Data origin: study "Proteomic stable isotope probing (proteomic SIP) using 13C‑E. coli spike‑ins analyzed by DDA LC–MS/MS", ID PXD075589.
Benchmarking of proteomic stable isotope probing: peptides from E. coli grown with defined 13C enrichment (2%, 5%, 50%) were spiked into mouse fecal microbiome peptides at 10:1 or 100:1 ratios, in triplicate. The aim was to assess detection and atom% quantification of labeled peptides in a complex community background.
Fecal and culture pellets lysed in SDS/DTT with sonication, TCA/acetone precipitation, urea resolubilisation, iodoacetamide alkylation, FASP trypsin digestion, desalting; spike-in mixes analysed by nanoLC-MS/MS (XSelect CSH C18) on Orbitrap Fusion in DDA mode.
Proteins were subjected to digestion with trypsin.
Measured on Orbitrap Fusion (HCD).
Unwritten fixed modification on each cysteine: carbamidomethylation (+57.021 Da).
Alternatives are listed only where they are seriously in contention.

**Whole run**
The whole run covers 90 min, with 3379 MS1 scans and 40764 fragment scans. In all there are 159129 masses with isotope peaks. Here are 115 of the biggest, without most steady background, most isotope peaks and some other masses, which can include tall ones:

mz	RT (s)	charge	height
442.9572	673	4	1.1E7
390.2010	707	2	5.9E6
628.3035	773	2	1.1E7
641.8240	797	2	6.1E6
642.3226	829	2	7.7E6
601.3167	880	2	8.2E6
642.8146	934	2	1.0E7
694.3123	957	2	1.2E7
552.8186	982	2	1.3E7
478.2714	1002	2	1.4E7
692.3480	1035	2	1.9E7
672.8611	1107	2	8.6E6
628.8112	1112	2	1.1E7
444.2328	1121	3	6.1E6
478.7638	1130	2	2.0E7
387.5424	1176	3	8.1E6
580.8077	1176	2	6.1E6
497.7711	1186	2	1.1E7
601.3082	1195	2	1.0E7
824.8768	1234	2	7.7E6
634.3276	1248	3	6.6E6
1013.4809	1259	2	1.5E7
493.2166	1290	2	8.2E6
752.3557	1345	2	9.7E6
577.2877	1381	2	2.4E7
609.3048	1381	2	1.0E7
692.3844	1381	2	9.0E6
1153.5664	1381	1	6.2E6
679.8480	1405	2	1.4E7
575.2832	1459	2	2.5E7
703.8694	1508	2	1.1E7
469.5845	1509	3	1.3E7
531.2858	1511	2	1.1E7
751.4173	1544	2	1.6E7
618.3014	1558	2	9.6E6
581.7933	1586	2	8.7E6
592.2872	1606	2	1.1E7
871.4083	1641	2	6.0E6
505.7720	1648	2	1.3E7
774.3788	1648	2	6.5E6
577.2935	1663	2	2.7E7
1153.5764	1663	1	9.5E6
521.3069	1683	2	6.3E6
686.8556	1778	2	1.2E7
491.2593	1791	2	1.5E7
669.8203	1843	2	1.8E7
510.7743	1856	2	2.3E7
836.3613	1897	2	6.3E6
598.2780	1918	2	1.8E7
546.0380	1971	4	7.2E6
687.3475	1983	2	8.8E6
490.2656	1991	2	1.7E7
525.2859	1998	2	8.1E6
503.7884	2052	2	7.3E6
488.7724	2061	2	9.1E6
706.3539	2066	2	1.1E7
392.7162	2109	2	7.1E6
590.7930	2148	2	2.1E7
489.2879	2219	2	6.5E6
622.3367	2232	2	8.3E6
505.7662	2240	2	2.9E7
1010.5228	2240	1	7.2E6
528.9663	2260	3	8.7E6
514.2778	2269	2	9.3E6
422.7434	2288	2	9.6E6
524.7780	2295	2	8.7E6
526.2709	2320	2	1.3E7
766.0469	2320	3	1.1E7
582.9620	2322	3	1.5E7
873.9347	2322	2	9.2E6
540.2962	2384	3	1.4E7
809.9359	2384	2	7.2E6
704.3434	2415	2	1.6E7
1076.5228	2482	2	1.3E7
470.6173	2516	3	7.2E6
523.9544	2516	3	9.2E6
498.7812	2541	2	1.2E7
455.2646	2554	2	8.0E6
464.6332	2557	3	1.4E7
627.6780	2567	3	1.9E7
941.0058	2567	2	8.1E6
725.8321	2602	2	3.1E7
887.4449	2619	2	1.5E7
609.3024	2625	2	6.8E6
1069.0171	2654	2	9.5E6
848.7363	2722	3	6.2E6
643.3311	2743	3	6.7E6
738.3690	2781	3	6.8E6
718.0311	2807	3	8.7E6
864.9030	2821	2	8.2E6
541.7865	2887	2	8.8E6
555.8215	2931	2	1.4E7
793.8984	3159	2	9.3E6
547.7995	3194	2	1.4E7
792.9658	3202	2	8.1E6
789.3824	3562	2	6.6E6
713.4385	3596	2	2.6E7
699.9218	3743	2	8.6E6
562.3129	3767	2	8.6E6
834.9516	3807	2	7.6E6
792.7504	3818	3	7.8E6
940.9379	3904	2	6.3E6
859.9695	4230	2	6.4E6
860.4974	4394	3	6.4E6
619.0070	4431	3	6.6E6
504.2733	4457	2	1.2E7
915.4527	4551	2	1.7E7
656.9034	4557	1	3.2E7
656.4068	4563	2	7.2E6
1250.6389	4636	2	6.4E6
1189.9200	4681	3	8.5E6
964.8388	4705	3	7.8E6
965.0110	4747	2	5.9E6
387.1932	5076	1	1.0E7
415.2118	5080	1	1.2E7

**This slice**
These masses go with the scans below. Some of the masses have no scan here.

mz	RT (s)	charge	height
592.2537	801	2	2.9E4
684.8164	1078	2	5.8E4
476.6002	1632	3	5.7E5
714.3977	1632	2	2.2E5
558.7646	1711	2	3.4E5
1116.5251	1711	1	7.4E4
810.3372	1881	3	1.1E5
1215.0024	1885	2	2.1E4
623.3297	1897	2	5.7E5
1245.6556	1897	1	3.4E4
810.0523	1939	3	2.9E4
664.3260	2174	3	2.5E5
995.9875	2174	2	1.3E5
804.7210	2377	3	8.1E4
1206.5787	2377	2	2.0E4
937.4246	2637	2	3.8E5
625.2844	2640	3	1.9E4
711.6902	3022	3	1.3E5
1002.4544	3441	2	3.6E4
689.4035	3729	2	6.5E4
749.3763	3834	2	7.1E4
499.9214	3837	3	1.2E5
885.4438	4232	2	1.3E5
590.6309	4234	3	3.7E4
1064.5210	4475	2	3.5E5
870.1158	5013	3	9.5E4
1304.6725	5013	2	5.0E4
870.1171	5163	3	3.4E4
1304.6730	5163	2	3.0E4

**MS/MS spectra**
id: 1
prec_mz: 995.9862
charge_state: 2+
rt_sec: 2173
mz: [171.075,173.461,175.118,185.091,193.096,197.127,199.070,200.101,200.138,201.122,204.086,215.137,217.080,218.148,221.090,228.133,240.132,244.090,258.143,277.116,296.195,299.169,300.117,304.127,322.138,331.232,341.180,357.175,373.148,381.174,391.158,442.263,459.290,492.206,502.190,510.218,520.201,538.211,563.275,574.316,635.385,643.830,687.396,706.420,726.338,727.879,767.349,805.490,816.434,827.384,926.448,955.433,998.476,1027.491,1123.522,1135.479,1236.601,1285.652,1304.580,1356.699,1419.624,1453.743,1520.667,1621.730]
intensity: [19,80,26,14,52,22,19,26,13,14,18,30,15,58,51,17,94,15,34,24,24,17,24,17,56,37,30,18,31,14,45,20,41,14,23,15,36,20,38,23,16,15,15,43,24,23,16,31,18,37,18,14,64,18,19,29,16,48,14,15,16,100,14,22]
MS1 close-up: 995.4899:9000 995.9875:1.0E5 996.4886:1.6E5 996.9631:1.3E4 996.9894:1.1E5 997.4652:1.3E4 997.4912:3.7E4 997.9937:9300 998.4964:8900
Plausible peptides: {"GYTSEPAPDKEELDQLAK": "99%"}
Marked peaks:
- a2, 193.10
- y2-H2O, 200.14
- y2-NH3, 201.12
- y2, 218.15
- b2, 221.09
- b3-H2O, 304.13
- b3, 322.14
- y3, 331.23
- internal-PDK, 341.18
- internal-LDQ, 357.18
- internal-PAPD, 381.17
- b4-H2O, 391.16
- y4-NH3, 442.26
- y4, 459.29
- a5, 510.22
- b5-H2O, 520.20
- b5, 538.21
- y5, 574.32
- y6, 687.40
- y7, 816.43
- y11, 1285.65
- y12, 1356.70
- y13, 1453.74

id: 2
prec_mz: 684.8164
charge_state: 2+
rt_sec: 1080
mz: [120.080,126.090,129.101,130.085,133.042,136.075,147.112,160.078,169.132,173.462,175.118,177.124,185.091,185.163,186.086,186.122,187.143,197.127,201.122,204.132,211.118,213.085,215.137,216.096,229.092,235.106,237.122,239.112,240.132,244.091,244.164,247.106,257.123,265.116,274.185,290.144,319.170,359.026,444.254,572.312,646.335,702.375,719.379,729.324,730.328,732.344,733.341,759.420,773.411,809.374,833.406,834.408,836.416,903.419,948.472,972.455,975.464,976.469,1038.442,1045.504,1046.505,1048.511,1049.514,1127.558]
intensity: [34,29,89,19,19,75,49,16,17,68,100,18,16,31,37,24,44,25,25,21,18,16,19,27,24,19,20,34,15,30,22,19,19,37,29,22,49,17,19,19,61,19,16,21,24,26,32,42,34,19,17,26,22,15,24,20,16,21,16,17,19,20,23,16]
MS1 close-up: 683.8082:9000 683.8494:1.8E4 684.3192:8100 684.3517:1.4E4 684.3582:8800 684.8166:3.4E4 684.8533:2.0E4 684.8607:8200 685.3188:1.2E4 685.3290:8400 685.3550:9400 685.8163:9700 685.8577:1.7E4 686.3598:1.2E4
Plausible peptides: unassigned

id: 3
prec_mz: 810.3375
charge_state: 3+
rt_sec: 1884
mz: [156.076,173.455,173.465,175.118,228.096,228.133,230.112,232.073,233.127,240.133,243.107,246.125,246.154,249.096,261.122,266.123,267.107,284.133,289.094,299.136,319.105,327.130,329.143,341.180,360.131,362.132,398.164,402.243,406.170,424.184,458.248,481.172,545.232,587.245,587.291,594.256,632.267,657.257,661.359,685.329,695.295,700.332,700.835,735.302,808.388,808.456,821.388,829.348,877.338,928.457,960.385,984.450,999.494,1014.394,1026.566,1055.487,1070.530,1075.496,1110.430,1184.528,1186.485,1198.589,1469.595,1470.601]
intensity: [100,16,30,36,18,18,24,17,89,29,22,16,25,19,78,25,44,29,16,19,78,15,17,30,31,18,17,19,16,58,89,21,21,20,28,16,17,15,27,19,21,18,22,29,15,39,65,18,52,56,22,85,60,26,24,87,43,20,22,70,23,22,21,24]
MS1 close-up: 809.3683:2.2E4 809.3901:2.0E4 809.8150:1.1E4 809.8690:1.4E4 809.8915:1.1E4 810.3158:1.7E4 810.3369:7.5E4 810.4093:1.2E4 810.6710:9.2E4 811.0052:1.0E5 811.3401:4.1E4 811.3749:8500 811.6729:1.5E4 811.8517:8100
Plausible peptides: {"YPYYNQMPETQHGYGNSDQH": "99%"}
Marked peaks:
- y1, 156.08
- a2, 233.13
- b2, 261.12
- y2-H2O, 266.12
- y2-NH3, 267.11
- y2, 284.13
- b3-H2O, 406.17
- b3, 424.18
- b4, 587.25
- y6, 657.26
- y13²⁺, 735.30
- b6, 829.35
- y8, 877.34
- b7, 960.39
- y9, 1014.39
- b9, 1186.49
- y13, 1469.60
- y13 13C, 1470.60

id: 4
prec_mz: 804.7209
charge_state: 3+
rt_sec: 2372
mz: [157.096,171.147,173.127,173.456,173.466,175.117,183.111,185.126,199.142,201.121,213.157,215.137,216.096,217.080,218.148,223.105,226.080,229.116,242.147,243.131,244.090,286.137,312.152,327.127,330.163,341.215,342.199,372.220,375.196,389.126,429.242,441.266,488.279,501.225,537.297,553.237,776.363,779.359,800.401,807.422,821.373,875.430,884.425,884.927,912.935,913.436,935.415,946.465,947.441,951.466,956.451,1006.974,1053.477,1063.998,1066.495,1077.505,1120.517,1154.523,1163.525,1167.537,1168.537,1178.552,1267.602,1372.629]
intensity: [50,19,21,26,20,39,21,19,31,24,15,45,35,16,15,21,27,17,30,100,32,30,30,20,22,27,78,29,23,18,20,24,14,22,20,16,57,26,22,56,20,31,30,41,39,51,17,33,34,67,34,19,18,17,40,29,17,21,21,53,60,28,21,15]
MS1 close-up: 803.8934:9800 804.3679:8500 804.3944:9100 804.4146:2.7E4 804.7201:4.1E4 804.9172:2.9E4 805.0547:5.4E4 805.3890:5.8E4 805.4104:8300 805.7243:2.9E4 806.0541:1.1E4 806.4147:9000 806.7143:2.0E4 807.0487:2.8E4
Plausible peptides: {"GVENTSGPLGQGHTMAVGCAIAER": "99%"}
Marked peaks:
- b2, 157.10
- y1, 175.12
- b3, 286.14
- y3, 375.20
- y4, 488.28
- b5, 501.23
- y7, 776.36
- y15²⁺, 779.36
- y8, 875.43
- y17²⁺, 884.43
- y17²⁺ 13C, 884.93
- y18²⁺, 912.94
- y18²⁺ 13C, 913.44
- y9, 946.47
- y19-H2O²⁺, 947.44
- y19²⁺, 956.45
- y20²⁺, 1006.97
- y21²⁺, 1064.00
- y10, 1077.51
- y11, 1178.55
- y13, 1372.63

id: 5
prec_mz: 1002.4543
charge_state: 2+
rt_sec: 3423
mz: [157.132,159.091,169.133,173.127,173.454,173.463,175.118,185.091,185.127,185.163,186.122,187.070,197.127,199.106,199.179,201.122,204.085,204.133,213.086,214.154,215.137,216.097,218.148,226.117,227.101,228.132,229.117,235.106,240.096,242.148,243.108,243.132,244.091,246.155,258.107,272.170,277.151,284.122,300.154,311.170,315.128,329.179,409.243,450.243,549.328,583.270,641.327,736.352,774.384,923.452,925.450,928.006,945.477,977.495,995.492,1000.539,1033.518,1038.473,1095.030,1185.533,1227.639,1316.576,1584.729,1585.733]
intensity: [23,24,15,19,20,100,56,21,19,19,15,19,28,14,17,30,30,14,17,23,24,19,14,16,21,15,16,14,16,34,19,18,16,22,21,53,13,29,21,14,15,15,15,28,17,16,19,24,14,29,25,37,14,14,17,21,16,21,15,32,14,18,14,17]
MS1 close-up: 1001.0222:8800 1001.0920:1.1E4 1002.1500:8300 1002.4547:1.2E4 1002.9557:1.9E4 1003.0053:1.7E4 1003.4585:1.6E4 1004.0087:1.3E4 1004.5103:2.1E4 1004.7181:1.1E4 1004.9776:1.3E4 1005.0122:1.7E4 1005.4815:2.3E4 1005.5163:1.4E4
Plausible peptides: {"ALNNQM[Oxidation]MFDGSSIEGFAR": "85%"}
Marked peaks:
- a2, 157.13
- y1, 175.12
- b2, 185.13
- y2, 246.16
- y4, 450.24
- y9, 923.45
- y10, 1038.47
- y12, 1316.58

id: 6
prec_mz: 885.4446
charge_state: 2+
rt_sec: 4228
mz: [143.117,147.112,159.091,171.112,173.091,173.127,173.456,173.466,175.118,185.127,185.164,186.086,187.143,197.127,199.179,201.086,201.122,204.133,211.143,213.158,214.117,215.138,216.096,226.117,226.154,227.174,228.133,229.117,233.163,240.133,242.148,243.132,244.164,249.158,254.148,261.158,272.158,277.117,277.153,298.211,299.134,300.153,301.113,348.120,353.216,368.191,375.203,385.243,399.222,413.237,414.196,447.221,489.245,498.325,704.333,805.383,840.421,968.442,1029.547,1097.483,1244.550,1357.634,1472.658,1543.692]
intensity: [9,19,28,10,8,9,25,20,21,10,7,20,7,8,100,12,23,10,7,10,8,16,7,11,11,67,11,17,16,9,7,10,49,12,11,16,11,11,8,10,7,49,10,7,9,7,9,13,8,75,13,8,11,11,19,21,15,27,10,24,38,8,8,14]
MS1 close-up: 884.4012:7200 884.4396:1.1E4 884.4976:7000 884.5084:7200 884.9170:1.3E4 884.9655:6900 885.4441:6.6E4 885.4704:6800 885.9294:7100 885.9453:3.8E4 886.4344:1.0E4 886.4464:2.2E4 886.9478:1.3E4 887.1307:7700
Plausible peptides: {"IIADIFEYTSQNMPK": "99%"}
Marked peaks:
- y1, 147.11
- internal-IA, 185.13
- a2, 199.18
- internal-DI-CO, 201.12
- internal-SQ, 216.10
- y2-H2O, 226.15
- b2, 227.17
- internal-DI, 229.12
- internal-IF-CO, 233.16
- y2, 244.16
- internal-IF, 261.16
- internal-FE, 277.12
- b3, 298.21
- internal-IAD, 300.15
- y3, 375.20
- a4, 385.24
- b4, 413.24
- internal-ADIF, 447.22
- y4, 489.25
- y6, 704.33
- y7, 805.38
- y8, 968.44
- y9, 1097.48
- y10, 1244.55
- y11, 1357.63
- y12, 1472.66
- y13, 1543.69

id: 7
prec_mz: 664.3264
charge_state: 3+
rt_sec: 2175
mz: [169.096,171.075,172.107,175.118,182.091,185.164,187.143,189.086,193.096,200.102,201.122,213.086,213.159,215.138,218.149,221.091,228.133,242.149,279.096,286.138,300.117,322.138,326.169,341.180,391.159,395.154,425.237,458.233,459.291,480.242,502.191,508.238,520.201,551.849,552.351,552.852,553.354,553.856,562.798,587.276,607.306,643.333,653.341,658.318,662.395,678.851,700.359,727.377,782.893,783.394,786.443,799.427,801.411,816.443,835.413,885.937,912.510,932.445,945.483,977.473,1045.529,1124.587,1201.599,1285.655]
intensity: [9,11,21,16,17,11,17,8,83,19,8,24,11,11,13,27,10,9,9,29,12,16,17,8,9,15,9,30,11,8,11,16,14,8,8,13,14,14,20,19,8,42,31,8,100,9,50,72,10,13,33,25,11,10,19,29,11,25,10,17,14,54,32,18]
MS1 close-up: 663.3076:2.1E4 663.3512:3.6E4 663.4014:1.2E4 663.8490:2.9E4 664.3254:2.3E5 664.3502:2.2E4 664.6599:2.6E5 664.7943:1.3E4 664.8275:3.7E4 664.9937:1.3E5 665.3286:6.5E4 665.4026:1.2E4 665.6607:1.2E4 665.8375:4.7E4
Same neutral mass as scan 1, at another charge and at about the same time. Recurring here: that scan's b2, b3, y2, y4, y7 and y11.
Plausible peptides: {"GYTSEPAPDKEELDQLAK": "99%"}
Marked peaks:
- a2, 193.10
- y2-NH3, 201.12
- y2, 218.15
- b2, 221.09
- b3, 322.14
- internal-PDK, 341.18
- b4-H2O, 391.16
- y4, 459.29
- b5-H2O, 520.20
- y11²⁺, 643.33
- precursor-H2O³⁺, 658.32
- y12²⁺, 678.85
- y13²⁺, 727.38
- y14-H2O²⁺, 782.89
- y14-H2O²⁺ 13C, 783.39
- y7, 816.44
- y15²⁺, 835.41
- y16²⁺, 885.94
- y8, 945.48
- y11, 1285.66

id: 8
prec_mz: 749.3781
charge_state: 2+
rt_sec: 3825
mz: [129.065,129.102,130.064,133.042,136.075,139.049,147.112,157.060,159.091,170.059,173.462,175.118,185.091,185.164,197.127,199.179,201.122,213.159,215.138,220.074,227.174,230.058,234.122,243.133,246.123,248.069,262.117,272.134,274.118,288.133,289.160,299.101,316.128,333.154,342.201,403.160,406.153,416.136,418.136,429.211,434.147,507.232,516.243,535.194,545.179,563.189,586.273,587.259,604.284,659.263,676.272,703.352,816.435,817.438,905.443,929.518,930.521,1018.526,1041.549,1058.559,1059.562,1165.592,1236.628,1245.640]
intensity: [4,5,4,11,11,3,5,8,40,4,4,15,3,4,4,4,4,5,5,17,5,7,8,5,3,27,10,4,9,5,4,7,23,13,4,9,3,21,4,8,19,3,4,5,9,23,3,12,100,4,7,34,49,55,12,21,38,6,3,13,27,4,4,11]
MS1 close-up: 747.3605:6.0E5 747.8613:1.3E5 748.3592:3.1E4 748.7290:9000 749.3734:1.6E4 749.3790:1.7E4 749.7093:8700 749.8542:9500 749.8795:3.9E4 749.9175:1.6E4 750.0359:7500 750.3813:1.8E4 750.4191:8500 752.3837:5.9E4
Plausible peptides: {"NFAFIGQFAETPR": "90%"}
Marked peaks:
- y1, 175.12
- a2, 234.12
- b2, 262.12
- b3-NH3, 316.13
- b3, 333.15
- y8, 905.44
- y9, 1018.53
- y10, 1165.59
- y11, 1236.63

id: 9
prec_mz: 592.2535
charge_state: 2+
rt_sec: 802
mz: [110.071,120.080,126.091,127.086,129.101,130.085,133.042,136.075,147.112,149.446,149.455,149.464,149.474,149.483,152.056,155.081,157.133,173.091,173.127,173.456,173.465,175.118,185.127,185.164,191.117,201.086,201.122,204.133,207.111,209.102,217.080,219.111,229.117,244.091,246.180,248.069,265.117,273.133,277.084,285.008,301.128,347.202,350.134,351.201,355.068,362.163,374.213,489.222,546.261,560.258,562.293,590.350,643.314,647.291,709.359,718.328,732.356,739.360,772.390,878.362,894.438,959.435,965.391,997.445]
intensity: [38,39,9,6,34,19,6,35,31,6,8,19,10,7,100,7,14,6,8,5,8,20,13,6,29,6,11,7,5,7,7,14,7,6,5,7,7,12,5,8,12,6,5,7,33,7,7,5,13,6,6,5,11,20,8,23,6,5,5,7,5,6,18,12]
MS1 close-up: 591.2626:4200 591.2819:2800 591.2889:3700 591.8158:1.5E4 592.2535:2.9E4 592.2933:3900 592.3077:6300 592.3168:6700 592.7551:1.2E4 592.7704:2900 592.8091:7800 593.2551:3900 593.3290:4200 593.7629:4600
Plausible peptides: {"AFSCASACGPR": "99%"}
Marked peaks:
- immonium F, 120.08
- immonium C(cam), 133.04
- y1, 175.12
- a2, 191.12
- b2, 219.11
- y4, 489.22
- y5, 560.26
- y6, 647.29
- y7, 718.33
- y8, 878.36
- y9, 965.39

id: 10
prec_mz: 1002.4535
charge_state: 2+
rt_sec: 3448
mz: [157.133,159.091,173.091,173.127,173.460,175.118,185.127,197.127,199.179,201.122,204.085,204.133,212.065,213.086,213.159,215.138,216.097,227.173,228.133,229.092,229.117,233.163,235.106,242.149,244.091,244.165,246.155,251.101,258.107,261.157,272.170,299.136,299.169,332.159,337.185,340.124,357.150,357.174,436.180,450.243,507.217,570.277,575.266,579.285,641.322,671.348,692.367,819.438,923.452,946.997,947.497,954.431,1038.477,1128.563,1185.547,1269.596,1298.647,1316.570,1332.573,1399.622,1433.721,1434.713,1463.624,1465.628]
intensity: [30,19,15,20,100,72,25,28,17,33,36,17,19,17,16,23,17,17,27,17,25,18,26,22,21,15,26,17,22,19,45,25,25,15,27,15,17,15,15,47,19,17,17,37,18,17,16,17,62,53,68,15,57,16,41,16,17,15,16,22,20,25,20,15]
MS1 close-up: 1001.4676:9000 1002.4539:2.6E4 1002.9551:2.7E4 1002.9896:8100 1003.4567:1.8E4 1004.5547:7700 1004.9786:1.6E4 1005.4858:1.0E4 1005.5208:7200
The same precursor as scan 5 and at about the same time. A modification may sit on another residue here, which would move the fragments between the two sites. The peaks in common include that scan's b2, y1, y2, y4, y9 and y10.
Plausible peptides: {"ALNNQMM[Oxidation]FDGSSIEGFAR": "60%", "ALNNQM[Oxidation]MFDGSSIEGFAR": "35%"}
The peaks do not settle the modification site.
Marked peaks under the best match:
- a2, 157.13
- y1, 175.12
- b2, 185.13
- y2, 246.16
- b3, 299.17
- internal-NNQ, 357.15
- y4, 450.24
- y5, 579.29
- y6, 692.37
- y9, 923.45
- y10, 1038.48
- y11, 1185.55
- y12, 1332.57
- y13-CH4SO, 1399.62
- y13, 1463.62

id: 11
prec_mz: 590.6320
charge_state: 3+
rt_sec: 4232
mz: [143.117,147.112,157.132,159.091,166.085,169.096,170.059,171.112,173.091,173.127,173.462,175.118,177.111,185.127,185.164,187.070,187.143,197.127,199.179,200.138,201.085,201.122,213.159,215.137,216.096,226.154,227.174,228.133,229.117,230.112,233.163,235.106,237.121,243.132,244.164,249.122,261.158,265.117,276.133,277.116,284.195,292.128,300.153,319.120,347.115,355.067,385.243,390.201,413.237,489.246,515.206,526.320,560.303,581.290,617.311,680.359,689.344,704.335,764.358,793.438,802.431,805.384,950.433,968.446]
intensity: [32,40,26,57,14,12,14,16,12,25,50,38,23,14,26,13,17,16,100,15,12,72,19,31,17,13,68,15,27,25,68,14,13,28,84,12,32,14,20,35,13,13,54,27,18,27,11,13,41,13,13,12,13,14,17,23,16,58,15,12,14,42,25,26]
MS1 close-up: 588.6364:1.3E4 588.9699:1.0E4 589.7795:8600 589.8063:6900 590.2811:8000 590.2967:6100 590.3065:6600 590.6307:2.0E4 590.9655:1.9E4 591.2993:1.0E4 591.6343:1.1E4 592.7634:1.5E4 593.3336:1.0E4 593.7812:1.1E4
Same neutral mass as scan 6, in a different charge state and at about the same time. The peaks in common include that scan's b2, b4, y1, y2, y4, y6, y7 and y8.
Plausible peptides: {"IIADIFEYTSQNMPK": "99%"}
Marked peaks:
- y1, 147.11
- a2, 199.18
- y2-H2O, 226.15
- b2, 227.17
- y2, 244.16
- internal-IAD, 300.15
- a4, 385.24
- internal-IFE, 390.20
- b4, 413.24
- y4, 489.25
- b5, 526.32
- y6, 704.34
- b7, 802.43
- y7, 805.38
- y8-H2O, 950.43
- y8, 968.45

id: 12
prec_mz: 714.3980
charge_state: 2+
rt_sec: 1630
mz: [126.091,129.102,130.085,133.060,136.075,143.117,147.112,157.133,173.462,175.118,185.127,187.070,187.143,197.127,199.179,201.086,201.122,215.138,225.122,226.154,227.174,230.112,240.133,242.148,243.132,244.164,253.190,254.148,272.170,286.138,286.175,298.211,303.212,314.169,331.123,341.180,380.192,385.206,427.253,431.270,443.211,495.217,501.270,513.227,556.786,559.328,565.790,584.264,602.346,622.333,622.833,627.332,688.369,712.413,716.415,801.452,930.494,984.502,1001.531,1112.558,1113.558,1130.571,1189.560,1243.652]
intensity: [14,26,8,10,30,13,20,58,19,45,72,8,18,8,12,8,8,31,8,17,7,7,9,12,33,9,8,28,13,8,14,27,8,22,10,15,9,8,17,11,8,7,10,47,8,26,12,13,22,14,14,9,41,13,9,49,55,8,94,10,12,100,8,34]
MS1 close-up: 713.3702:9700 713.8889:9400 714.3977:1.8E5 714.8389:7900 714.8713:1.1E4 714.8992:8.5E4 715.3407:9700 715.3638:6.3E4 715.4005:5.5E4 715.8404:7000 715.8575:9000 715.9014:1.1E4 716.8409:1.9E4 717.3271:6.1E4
Plausible peptides: {"ALIEAELEQQKR": "99%"}
Marked peaks:
- a2, 157.13
- y1, 175.12
- b2, 185.13
- internal-LI-CO, 199.18
- internal-EA, 201.09
- internal-IE-CO, 215.14
- internal-IE-H2O, 225.12
- internal-LI, 227.17
- internal-IE, 243.13
- b3, 298.21
- y2, 303.21
- internal-IEA, 314.17
- b4, 427.25
- y3, 431.27
- internal-IEAE, 443.21
- y8²⁺, 501.27
- y9-H2O²⁺, 556.79
- y4, 559.33
- y9²⁺, 565.79
- y10²⁺, 622.33
- y10²⁺ 13C, 622.83
- b6, 627.33
- y5, 688.37
- y6, 801.45
- y7, 930.49
- y8-NH3, 984.50
- y8, 1001.53
- y9-H2O, 1112.56
- y9-H2O 13C, 1113.56
- y9, 1130.57
- y10, 1243.65

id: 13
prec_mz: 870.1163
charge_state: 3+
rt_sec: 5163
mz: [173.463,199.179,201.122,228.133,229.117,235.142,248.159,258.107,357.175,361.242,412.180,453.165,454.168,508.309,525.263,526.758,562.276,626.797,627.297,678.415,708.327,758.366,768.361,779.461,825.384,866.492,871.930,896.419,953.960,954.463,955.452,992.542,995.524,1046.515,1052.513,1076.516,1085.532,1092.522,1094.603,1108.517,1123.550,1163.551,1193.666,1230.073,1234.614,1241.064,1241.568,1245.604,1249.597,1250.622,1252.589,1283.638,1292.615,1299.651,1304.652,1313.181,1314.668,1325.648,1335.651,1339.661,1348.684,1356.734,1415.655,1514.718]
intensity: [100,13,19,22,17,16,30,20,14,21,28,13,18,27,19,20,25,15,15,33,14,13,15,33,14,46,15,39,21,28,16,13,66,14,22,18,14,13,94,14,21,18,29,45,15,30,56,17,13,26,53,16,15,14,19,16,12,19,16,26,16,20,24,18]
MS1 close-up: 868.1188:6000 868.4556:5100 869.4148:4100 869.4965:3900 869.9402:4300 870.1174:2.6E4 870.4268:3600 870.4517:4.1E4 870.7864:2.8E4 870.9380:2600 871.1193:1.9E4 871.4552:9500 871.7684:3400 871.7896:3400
Plausible peptides: {"NPAEIGWGAVGAEYVVESTGLFLTK": "60%", "PNAEIGWGAVGAEYVVESTGLFLTK": "40%"}
Two adjacent residues could be the other way round.
Marked peaks under the best match:
- internal-VE-CO, 201.12
- internal-GAV, 228.13
- internal-VE, 229.12
- y2, 248.16
- internal-GAE, 258.11
- internal-VGAE, 357.18
- y3, 361.24
- b4, 412.18
- y4, 508.31
- b5, 525.26
- y6, 678.42
- b7, 768.36
- y7, 779.46
- b8, 825.38
- y8, 866.49
- b9, 896.42
- b11, 1052.51
- y10, 1094.60
- b12, 1123.55
- y11, 1193.67
- b13, 1252.59
- precursor²⁺, 1304.65
- y12, 1356.73
- b14, 1415.66
- b15, 1514.72

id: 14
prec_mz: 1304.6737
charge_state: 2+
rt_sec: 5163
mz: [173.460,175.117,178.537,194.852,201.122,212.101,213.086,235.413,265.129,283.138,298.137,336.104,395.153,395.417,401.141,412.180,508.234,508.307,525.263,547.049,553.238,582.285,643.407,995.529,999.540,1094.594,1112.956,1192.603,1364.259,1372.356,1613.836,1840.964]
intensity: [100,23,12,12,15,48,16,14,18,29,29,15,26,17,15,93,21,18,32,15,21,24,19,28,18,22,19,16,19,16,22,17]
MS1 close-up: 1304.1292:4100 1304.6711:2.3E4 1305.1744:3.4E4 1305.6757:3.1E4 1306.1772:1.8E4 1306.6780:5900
Plausible peptides: {"NPAEIGWGAVGAEYVVESTGLFLTK": "90%"}
Marked peaks:
- b2, 212.10
- b3-H2O, 265.13
- b3, 283.14
- internal-PAE, 298.14
- b4-NH3, 395.15
- b4, 412.18
- b5-NH3, 508.23
- y4, 508.31
- b5, 525.26
- b6, 582.29
- y9, 995.53
- y10, 1094.59
- y15, 1613.84
- y18, 1840.96

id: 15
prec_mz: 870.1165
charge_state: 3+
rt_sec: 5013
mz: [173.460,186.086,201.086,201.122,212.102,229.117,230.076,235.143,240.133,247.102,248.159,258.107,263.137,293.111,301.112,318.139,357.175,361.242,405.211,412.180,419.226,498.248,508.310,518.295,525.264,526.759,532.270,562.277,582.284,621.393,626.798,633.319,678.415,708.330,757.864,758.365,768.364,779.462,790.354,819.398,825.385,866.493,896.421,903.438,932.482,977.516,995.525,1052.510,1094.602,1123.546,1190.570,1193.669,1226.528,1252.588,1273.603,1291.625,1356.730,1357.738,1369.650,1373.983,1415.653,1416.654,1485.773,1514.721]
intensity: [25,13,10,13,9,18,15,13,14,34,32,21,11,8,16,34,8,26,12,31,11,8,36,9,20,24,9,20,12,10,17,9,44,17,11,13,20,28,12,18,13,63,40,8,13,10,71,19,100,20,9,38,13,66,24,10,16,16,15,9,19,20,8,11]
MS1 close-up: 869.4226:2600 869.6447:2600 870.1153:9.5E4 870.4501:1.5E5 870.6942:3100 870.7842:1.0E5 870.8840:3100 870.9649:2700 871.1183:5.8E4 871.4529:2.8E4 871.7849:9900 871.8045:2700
Plausible peptides: {"PNAEIGWGAVGAEYVVESTGLFLTK": "60%", "NPAEIGWGAVGAEYVVESTGLFLTK": "15%"}
Two adjacent residues could be the other way round.
Marked peaks under the best match:
- internal-NA, 186.09
- internal-AE, 201.09
- internal-VE-CO, 201.12
- b2, 212.10
- internal-VE, 229.12
- internal-YV-CO, 235.14
- y2, 248.16
- internal-GAE, 258.11
- internal-YV, 263.14
- internal-EY, 293.11
- internal-VGAE, 357.18
- y3, 361.24
- b4, 412.18
- internal-TGLF, 419.23
- y4, 508.31
- b5, 525.26
- b6, 582.28
- y5, 621.39
- y6, 678.42
- b7, 768.36
- y7, 779.46
- b8, 825.39
- y8, 866.49
- b9, 896.42
- y9-H2O, 977.52
- b11, 1052.51
- y10, 1094.60
- b12, 1123.55
- y11, 1193.67
- b13, 1252.59
- y12, 1356.73
- y12 13C, 1357.74
- b14, 1415.65
- b14 13C, 1416.65
- y13, 1485.77
- b15, 1514.72

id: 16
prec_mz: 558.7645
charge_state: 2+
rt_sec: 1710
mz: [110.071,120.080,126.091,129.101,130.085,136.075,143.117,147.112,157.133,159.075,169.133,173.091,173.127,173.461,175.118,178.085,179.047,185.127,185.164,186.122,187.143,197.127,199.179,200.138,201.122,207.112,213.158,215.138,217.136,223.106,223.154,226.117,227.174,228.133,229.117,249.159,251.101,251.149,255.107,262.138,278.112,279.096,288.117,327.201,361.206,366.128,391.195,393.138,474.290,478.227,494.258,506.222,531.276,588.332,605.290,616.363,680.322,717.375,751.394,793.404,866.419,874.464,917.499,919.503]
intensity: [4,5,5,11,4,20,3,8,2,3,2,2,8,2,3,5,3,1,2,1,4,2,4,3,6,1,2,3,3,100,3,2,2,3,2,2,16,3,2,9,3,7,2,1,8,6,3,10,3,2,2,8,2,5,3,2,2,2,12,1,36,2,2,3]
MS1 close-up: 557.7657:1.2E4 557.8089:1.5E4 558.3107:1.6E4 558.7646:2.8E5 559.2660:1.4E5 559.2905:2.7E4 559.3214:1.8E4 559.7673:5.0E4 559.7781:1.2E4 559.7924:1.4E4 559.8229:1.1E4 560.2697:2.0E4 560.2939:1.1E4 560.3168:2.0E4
Plausible peptides: {"SYDYNLVDK": "99%"}
Marked peaks:
- y1-H2O, 129.10
- y1-NH3, 130.09
- immonium Y, 136.08
- y1, 147.11
- internal-LV-CO, 185.16
- internal-NL-CO, 200.14
- internal-LV, 213.16
- a2, 223.11
- internal-NL, 228.13
- b2, 251.10
- y2, 262.14
- internal-YN, 278.11
- internal-YD, 279.10
- internal-NLV, 327.20
- y3, 361.21
- b3, 366.13
- internal-YNL, 391.20
- internal-DYN, 393.14
- y4, 474.29
- internal-DYNL, 506.22
- y5, 588.33
- y6, 751.39
- y7, 866.42

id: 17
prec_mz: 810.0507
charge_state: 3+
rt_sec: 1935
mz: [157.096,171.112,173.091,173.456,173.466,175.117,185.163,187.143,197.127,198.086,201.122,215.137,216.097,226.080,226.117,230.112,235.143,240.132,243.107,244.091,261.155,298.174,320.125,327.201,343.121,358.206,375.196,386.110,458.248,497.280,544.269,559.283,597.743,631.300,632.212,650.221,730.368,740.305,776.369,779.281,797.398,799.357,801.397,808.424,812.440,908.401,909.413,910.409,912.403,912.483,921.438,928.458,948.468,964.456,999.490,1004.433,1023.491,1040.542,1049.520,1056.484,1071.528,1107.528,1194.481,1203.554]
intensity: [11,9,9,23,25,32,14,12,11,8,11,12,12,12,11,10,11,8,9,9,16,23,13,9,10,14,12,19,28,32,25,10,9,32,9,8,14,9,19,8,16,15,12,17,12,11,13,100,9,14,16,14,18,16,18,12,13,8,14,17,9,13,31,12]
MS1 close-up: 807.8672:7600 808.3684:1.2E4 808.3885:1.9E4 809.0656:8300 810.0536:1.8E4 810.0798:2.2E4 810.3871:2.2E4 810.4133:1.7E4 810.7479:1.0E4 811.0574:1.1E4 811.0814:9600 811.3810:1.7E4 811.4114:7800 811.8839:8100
Relative to scan 4, this peptide measures about 15.99 Da heavier. Shared peaks include scan 4's b2, y1, y3 and y7. Moved by the same mass, divided by the ion's charge: that scan's y19²⁺ to 964.46.
Plausible peptides: {"GVENTSGPLGQGHTM[Oxidation]AVGCAIAER": "60%"}
Marked peaks:
- b2, 157.10
- y1, 175.12
- y3, 375.20
- y7, 776.37
- y9-H2O, 928.46
- y19²⁺, 964.46

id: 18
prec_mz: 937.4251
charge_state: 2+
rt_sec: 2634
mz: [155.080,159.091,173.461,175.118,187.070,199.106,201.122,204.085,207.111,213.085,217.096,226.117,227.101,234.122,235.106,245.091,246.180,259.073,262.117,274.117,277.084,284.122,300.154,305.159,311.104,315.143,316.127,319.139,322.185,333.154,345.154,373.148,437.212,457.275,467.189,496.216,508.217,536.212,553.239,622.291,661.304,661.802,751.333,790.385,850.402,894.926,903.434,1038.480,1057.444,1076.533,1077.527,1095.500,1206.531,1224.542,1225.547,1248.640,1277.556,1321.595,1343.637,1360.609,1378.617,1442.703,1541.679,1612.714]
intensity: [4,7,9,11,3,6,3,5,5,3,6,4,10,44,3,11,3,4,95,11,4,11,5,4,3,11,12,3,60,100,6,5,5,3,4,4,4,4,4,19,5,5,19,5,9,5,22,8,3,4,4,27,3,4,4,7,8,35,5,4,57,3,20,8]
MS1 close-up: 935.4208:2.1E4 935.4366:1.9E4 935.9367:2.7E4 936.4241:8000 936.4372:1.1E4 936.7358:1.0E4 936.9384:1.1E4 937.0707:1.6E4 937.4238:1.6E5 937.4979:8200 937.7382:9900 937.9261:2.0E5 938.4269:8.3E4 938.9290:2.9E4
Plausible peptides: {"NFAYGPEGTSVEGQDFR": "99%"}
Marked peaks:
- internal-GP, 155.08
- y1, 175.12
- internal-EG, 187.07
- internal-PE-CO, 199.11
- internal-AY-CO, 207.11
- internal-PE, 227.10
- a2, 234.12
- internal-AY, 235.11
- b2-NH3, 245.09
- b2, 262.12
- internal-GPE, 284.12
- a3, 305.16
- b3-H2O, 315.14
- b3-NH3, 316.13
- y2, 322.19
- b3, 333.15
- y3, 437.21
- b4, 496.22
- b5-NH3, 536.21
- b5, 553.24
- y5, 622.29
- y12²⁺, 661.30
- y12²⁺ 13C, 661.80
- y6, 751.33
- y7, 850.40
- y9, 1038.48
- y10, 1095.50
- y11-H2O, 1206.53
- y11, 1224.54
- y11 13C, 1225.55
- y12, 1321.60
- y13-H2O, 1360.61
- y13, 1378.62
- y14, 1541.68
- y15, 1612.71

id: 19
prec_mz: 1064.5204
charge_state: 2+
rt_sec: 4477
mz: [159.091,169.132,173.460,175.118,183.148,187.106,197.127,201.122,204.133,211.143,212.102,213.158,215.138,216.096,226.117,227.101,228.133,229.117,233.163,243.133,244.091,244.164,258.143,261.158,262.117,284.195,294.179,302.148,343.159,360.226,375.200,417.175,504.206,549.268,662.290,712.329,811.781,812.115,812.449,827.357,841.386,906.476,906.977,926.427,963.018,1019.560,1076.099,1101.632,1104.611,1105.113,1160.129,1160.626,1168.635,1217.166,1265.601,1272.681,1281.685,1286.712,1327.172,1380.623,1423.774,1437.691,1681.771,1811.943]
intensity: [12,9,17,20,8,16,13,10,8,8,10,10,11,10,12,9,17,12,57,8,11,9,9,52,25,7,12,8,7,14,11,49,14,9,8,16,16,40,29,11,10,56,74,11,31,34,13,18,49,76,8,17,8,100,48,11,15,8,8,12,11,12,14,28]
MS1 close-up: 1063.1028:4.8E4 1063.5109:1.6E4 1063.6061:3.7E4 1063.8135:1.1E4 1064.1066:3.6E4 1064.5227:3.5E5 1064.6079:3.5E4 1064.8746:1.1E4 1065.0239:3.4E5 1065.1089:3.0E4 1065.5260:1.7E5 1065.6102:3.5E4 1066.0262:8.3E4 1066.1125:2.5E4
Plausible peptides: {"FIVSPGFDPEIVDYCIEK": "99%"}
Marked peaks:
- a2, 233.16
- y2-H2O, 258.14
- b2, 261.16
- internal-PGF, 302.15
- b3, 360.23
- internal-PGFD, 417.18
- y4, 549.27
- y5, 712.33
- y6, 827.36
- y14²⁺, 841.39
- y7, 926.43
- y10, 1265.60
- y11, 1380.62
- y14, 1681.77

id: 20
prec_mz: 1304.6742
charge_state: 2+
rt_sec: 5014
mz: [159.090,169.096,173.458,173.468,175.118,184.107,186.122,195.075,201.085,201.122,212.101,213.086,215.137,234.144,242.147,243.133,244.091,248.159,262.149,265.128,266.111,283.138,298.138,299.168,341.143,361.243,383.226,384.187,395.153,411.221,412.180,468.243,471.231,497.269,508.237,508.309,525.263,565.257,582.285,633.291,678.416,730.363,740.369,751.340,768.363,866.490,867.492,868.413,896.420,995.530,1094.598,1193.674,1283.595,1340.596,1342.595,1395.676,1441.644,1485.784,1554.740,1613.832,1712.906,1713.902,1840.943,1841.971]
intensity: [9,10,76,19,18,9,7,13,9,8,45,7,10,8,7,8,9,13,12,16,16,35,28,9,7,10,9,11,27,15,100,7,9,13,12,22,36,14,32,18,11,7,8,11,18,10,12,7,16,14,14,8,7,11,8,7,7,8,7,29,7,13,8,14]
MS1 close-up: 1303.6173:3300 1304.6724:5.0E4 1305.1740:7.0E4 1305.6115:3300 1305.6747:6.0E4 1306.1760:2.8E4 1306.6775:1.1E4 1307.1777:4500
Same precursor as scan 14, but 2 min earlier. Recurring here: that scan's b4, b5, b6, y4, y9, y10, y15 and y18.
Plausible peptides: {"NPAEIGWGAVGAEYVVESTGLFLTK": "99%"}
Marked peaks:
- immonium W, 159.09
- internal-PA, 169.10
- a2, 184.11
- b2-NH3, 195.08
- internal-AE, 201.09
- b2, 212.10
- internal-LT, 215.14
- internal-EI, 243.13
- y2, 248.16
- b3-H2O, 265.13
- b3-NH3, 266.11
- b3, 283.14
- internal-PAE, 298.14
- internal-AVGA, 299.17
- y3, 361.24
- a4, 384.19
- b4-NH3, 395.15
- internal-PAEI, 411.22
- b4, 412.18
- internal-PAEIG, 468.24
- a5, 497.27
- b5-NH3, 508.24
- y4, 508.31
- b5, 525.26
- b6-NH3, 565.26
- b6, 582.29
- y6, 678.42
- a7, 740.37
- b7-NH3, 751.34
- b7, 768.36
- y8, 866.49
- b9, 896.42
- y9, 995.53
- y10, 1094.60
- y11, 1193.67
- y13, 1485.78
- y15, 1613.83
- y16, 1712.91
- y16 13C, 1713.90
- y18, 1840.94

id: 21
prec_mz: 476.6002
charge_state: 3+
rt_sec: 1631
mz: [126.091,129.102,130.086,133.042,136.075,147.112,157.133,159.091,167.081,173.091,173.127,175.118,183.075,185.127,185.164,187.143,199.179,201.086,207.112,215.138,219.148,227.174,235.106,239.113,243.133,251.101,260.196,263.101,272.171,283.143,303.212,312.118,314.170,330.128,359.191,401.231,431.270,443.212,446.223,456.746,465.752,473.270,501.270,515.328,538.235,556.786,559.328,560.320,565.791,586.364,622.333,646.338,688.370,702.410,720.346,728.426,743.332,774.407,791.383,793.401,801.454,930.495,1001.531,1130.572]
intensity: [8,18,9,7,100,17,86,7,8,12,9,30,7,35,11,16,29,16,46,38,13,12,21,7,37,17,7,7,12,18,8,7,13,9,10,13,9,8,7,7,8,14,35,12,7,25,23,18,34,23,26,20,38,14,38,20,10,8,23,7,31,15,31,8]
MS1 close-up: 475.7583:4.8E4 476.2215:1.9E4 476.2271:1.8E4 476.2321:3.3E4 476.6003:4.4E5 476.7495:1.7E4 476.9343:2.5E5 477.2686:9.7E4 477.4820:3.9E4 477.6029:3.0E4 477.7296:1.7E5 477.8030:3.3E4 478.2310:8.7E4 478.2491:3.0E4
The same neutral mass as scan 12, at another charge and at about the same time. Shared peaks include scan 12's y5, y6, y7, y8, y8²⁺, y9, y9²⁺ and y10²⁺.
Plausible peptides: {"ALIEAELEQQKR": "99%"}
Marked peaks:
- a2, 157.13
- y1, 175.12
- b2, 185.13
- y2, 303.21
- internal-EAE-H2O, 312.12
- internal-IEA, 314.17
- internal-EAE, 330.13
- y6²⁺, 401.23
- y3, 431.27
- internal-IEAE, 443.21
- y7-H2O²⁺, 456.75
- y7²⁺, 465.75
- y8²⁺, 501.27
- y9-H2O²⁺, 556.79
- y4, 559.33
- y9²⁺, 565.79
- y10²⁺, 622.33
- y5, 688.37
- y6, 801.45
- y7, 930.50
- y8, 1001.53
- y9, 1130.57

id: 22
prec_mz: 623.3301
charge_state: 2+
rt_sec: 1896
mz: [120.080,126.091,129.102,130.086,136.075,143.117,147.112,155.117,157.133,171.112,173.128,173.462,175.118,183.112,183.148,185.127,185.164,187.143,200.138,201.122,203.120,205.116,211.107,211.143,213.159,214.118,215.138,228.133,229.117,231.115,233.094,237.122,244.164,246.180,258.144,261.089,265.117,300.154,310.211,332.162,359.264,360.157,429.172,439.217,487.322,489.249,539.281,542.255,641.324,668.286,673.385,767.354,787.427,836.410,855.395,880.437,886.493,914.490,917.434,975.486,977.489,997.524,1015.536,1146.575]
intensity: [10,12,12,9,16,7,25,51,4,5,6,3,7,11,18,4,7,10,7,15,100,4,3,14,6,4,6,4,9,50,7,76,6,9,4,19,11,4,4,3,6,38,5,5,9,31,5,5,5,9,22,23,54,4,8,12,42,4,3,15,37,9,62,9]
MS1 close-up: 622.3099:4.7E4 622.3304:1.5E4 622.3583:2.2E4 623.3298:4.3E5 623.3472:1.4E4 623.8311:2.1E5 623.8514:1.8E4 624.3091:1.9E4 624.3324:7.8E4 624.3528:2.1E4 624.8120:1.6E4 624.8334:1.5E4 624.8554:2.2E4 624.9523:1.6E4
Plausible peptides: {"VMEVNGEQLVK": "99%"}
Marked peaks:
- y1-H2O, 129.10
- y1-NH3, 130.09
- y1, 147.11
- internal-LV-CO, 185.16
- internal-EV-CO, 201.12
- a2, 203.12
- internal-EV-H2O, 211.11
- internal-LV, 213.16
- internal-VN, 214.12
- internal-EV, 229.12
- b2, 231.12
- internal-ME-CO, 233.09
- y2, 246.18
- internal-ME, 261.09
- a3, 332.16
- y3, 359.26
- b3, 360.16
- internal-NGEQ, 429.17
- y4, 487.32
- y6, 673.39
- y7, 787.43
- y8, 886.49
- y9-H2O, 997.52
- y9, 1015.54
- y10, 1146.58

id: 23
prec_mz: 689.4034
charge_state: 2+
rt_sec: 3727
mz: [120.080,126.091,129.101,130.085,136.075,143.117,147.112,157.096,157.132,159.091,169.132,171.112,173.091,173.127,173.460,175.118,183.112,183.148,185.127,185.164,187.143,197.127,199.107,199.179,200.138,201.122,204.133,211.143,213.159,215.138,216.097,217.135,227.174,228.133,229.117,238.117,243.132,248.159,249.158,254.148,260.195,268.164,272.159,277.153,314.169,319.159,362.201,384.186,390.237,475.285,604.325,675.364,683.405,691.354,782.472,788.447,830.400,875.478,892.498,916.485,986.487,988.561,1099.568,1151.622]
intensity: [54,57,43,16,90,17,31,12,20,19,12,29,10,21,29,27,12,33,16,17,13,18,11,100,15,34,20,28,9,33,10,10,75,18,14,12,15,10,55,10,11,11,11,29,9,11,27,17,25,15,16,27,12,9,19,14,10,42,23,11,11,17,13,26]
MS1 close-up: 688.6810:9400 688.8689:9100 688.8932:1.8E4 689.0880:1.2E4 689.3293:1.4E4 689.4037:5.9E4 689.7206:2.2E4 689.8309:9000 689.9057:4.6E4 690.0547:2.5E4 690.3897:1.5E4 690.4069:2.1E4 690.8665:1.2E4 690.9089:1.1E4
Plausible peptides: {"IIYLSLAEINTK": "99%"}
Marked peaks:
- y1-H2O, 129.10
- y1-NH3, 130.09
- immonium Y, 136.08
- y1, 147.11
- a2, 199.18
- b2, 227.17
- y2, 248.16
- internal-SLA-H2O, 254.15
- internal-SLA, 272.16
- internal-LAE, 314.17
- y3, 362.20
- b3, 390.24
- y4, 475.29
- y5, 604.33
- y6, 675.36
- y7, 788.45
- y8, 875.48
- y9, 988.56
- y10, 1151.62

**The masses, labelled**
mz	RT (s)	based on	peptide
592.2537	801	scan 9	AFSCASACGPR
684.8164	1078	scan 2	unassigned
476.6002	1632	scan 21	ALIEAELEQQKR
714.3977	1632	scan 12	ALIEAELEQQKR
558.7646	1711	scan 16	SYDYNLVDK
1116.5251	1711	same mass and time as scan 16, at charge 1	SYDYNLVDK
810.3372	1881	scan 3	YPYYNQMPETQHGYGNSDQH
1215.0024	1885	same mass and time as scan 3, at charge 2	YPYYNQMPETQHGYGNSDQH
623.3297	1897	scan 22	VMEVNGEQLVK
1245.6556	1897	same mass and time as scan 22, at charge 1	VMEVNGEQLVK
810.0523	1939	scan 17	GVENTSGPLGQGHTM[Oxidation]AVGCAIAER (uncertain)
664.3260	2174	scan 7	GYTSEPAPDKEELDQLAK
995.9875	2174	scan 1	GYTSEPAPDKEELDQLAK
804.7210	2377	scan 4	GVENTSGPLGQGHTMAVGCAIAER
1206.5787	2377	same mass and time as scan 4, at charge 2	GVENTSGPLGQGHTMAVGCAIAER
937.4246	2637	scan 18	NFAYGPEGTSVEGQDFR
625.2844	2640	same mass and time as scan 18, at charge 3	NFAYGPEGTSVEGQDFR
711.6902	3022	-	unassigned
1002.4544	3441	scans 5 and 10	ALNNQM[Oxidation]MFDGSSIEGFAR
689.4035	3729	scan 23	IIYLSLAEINTK
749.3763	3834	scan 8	NFAFIGQFAETPR
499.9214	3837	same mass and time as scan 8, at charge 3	NFAFIGQFAETPR
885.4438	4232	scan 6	IIADIFEYTSQNMPK
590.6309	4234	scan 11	IIADIFEYTSQNMPK
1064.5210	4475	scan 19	FIVSPGFDPEIVDYCIEK
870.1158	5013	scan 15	PNAEIGWGAVGAEYVVESTGLFLTK (uncertain)
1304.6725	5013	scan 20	NPAEIGWGAVGAEYVVESTGLFLTK
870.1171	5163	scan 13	NPAEIGWGAVGAEYVVESTGLFLTK (uncertain)
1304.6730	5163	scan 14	NPAEIGWGAVGAEYVVESTGLFLTK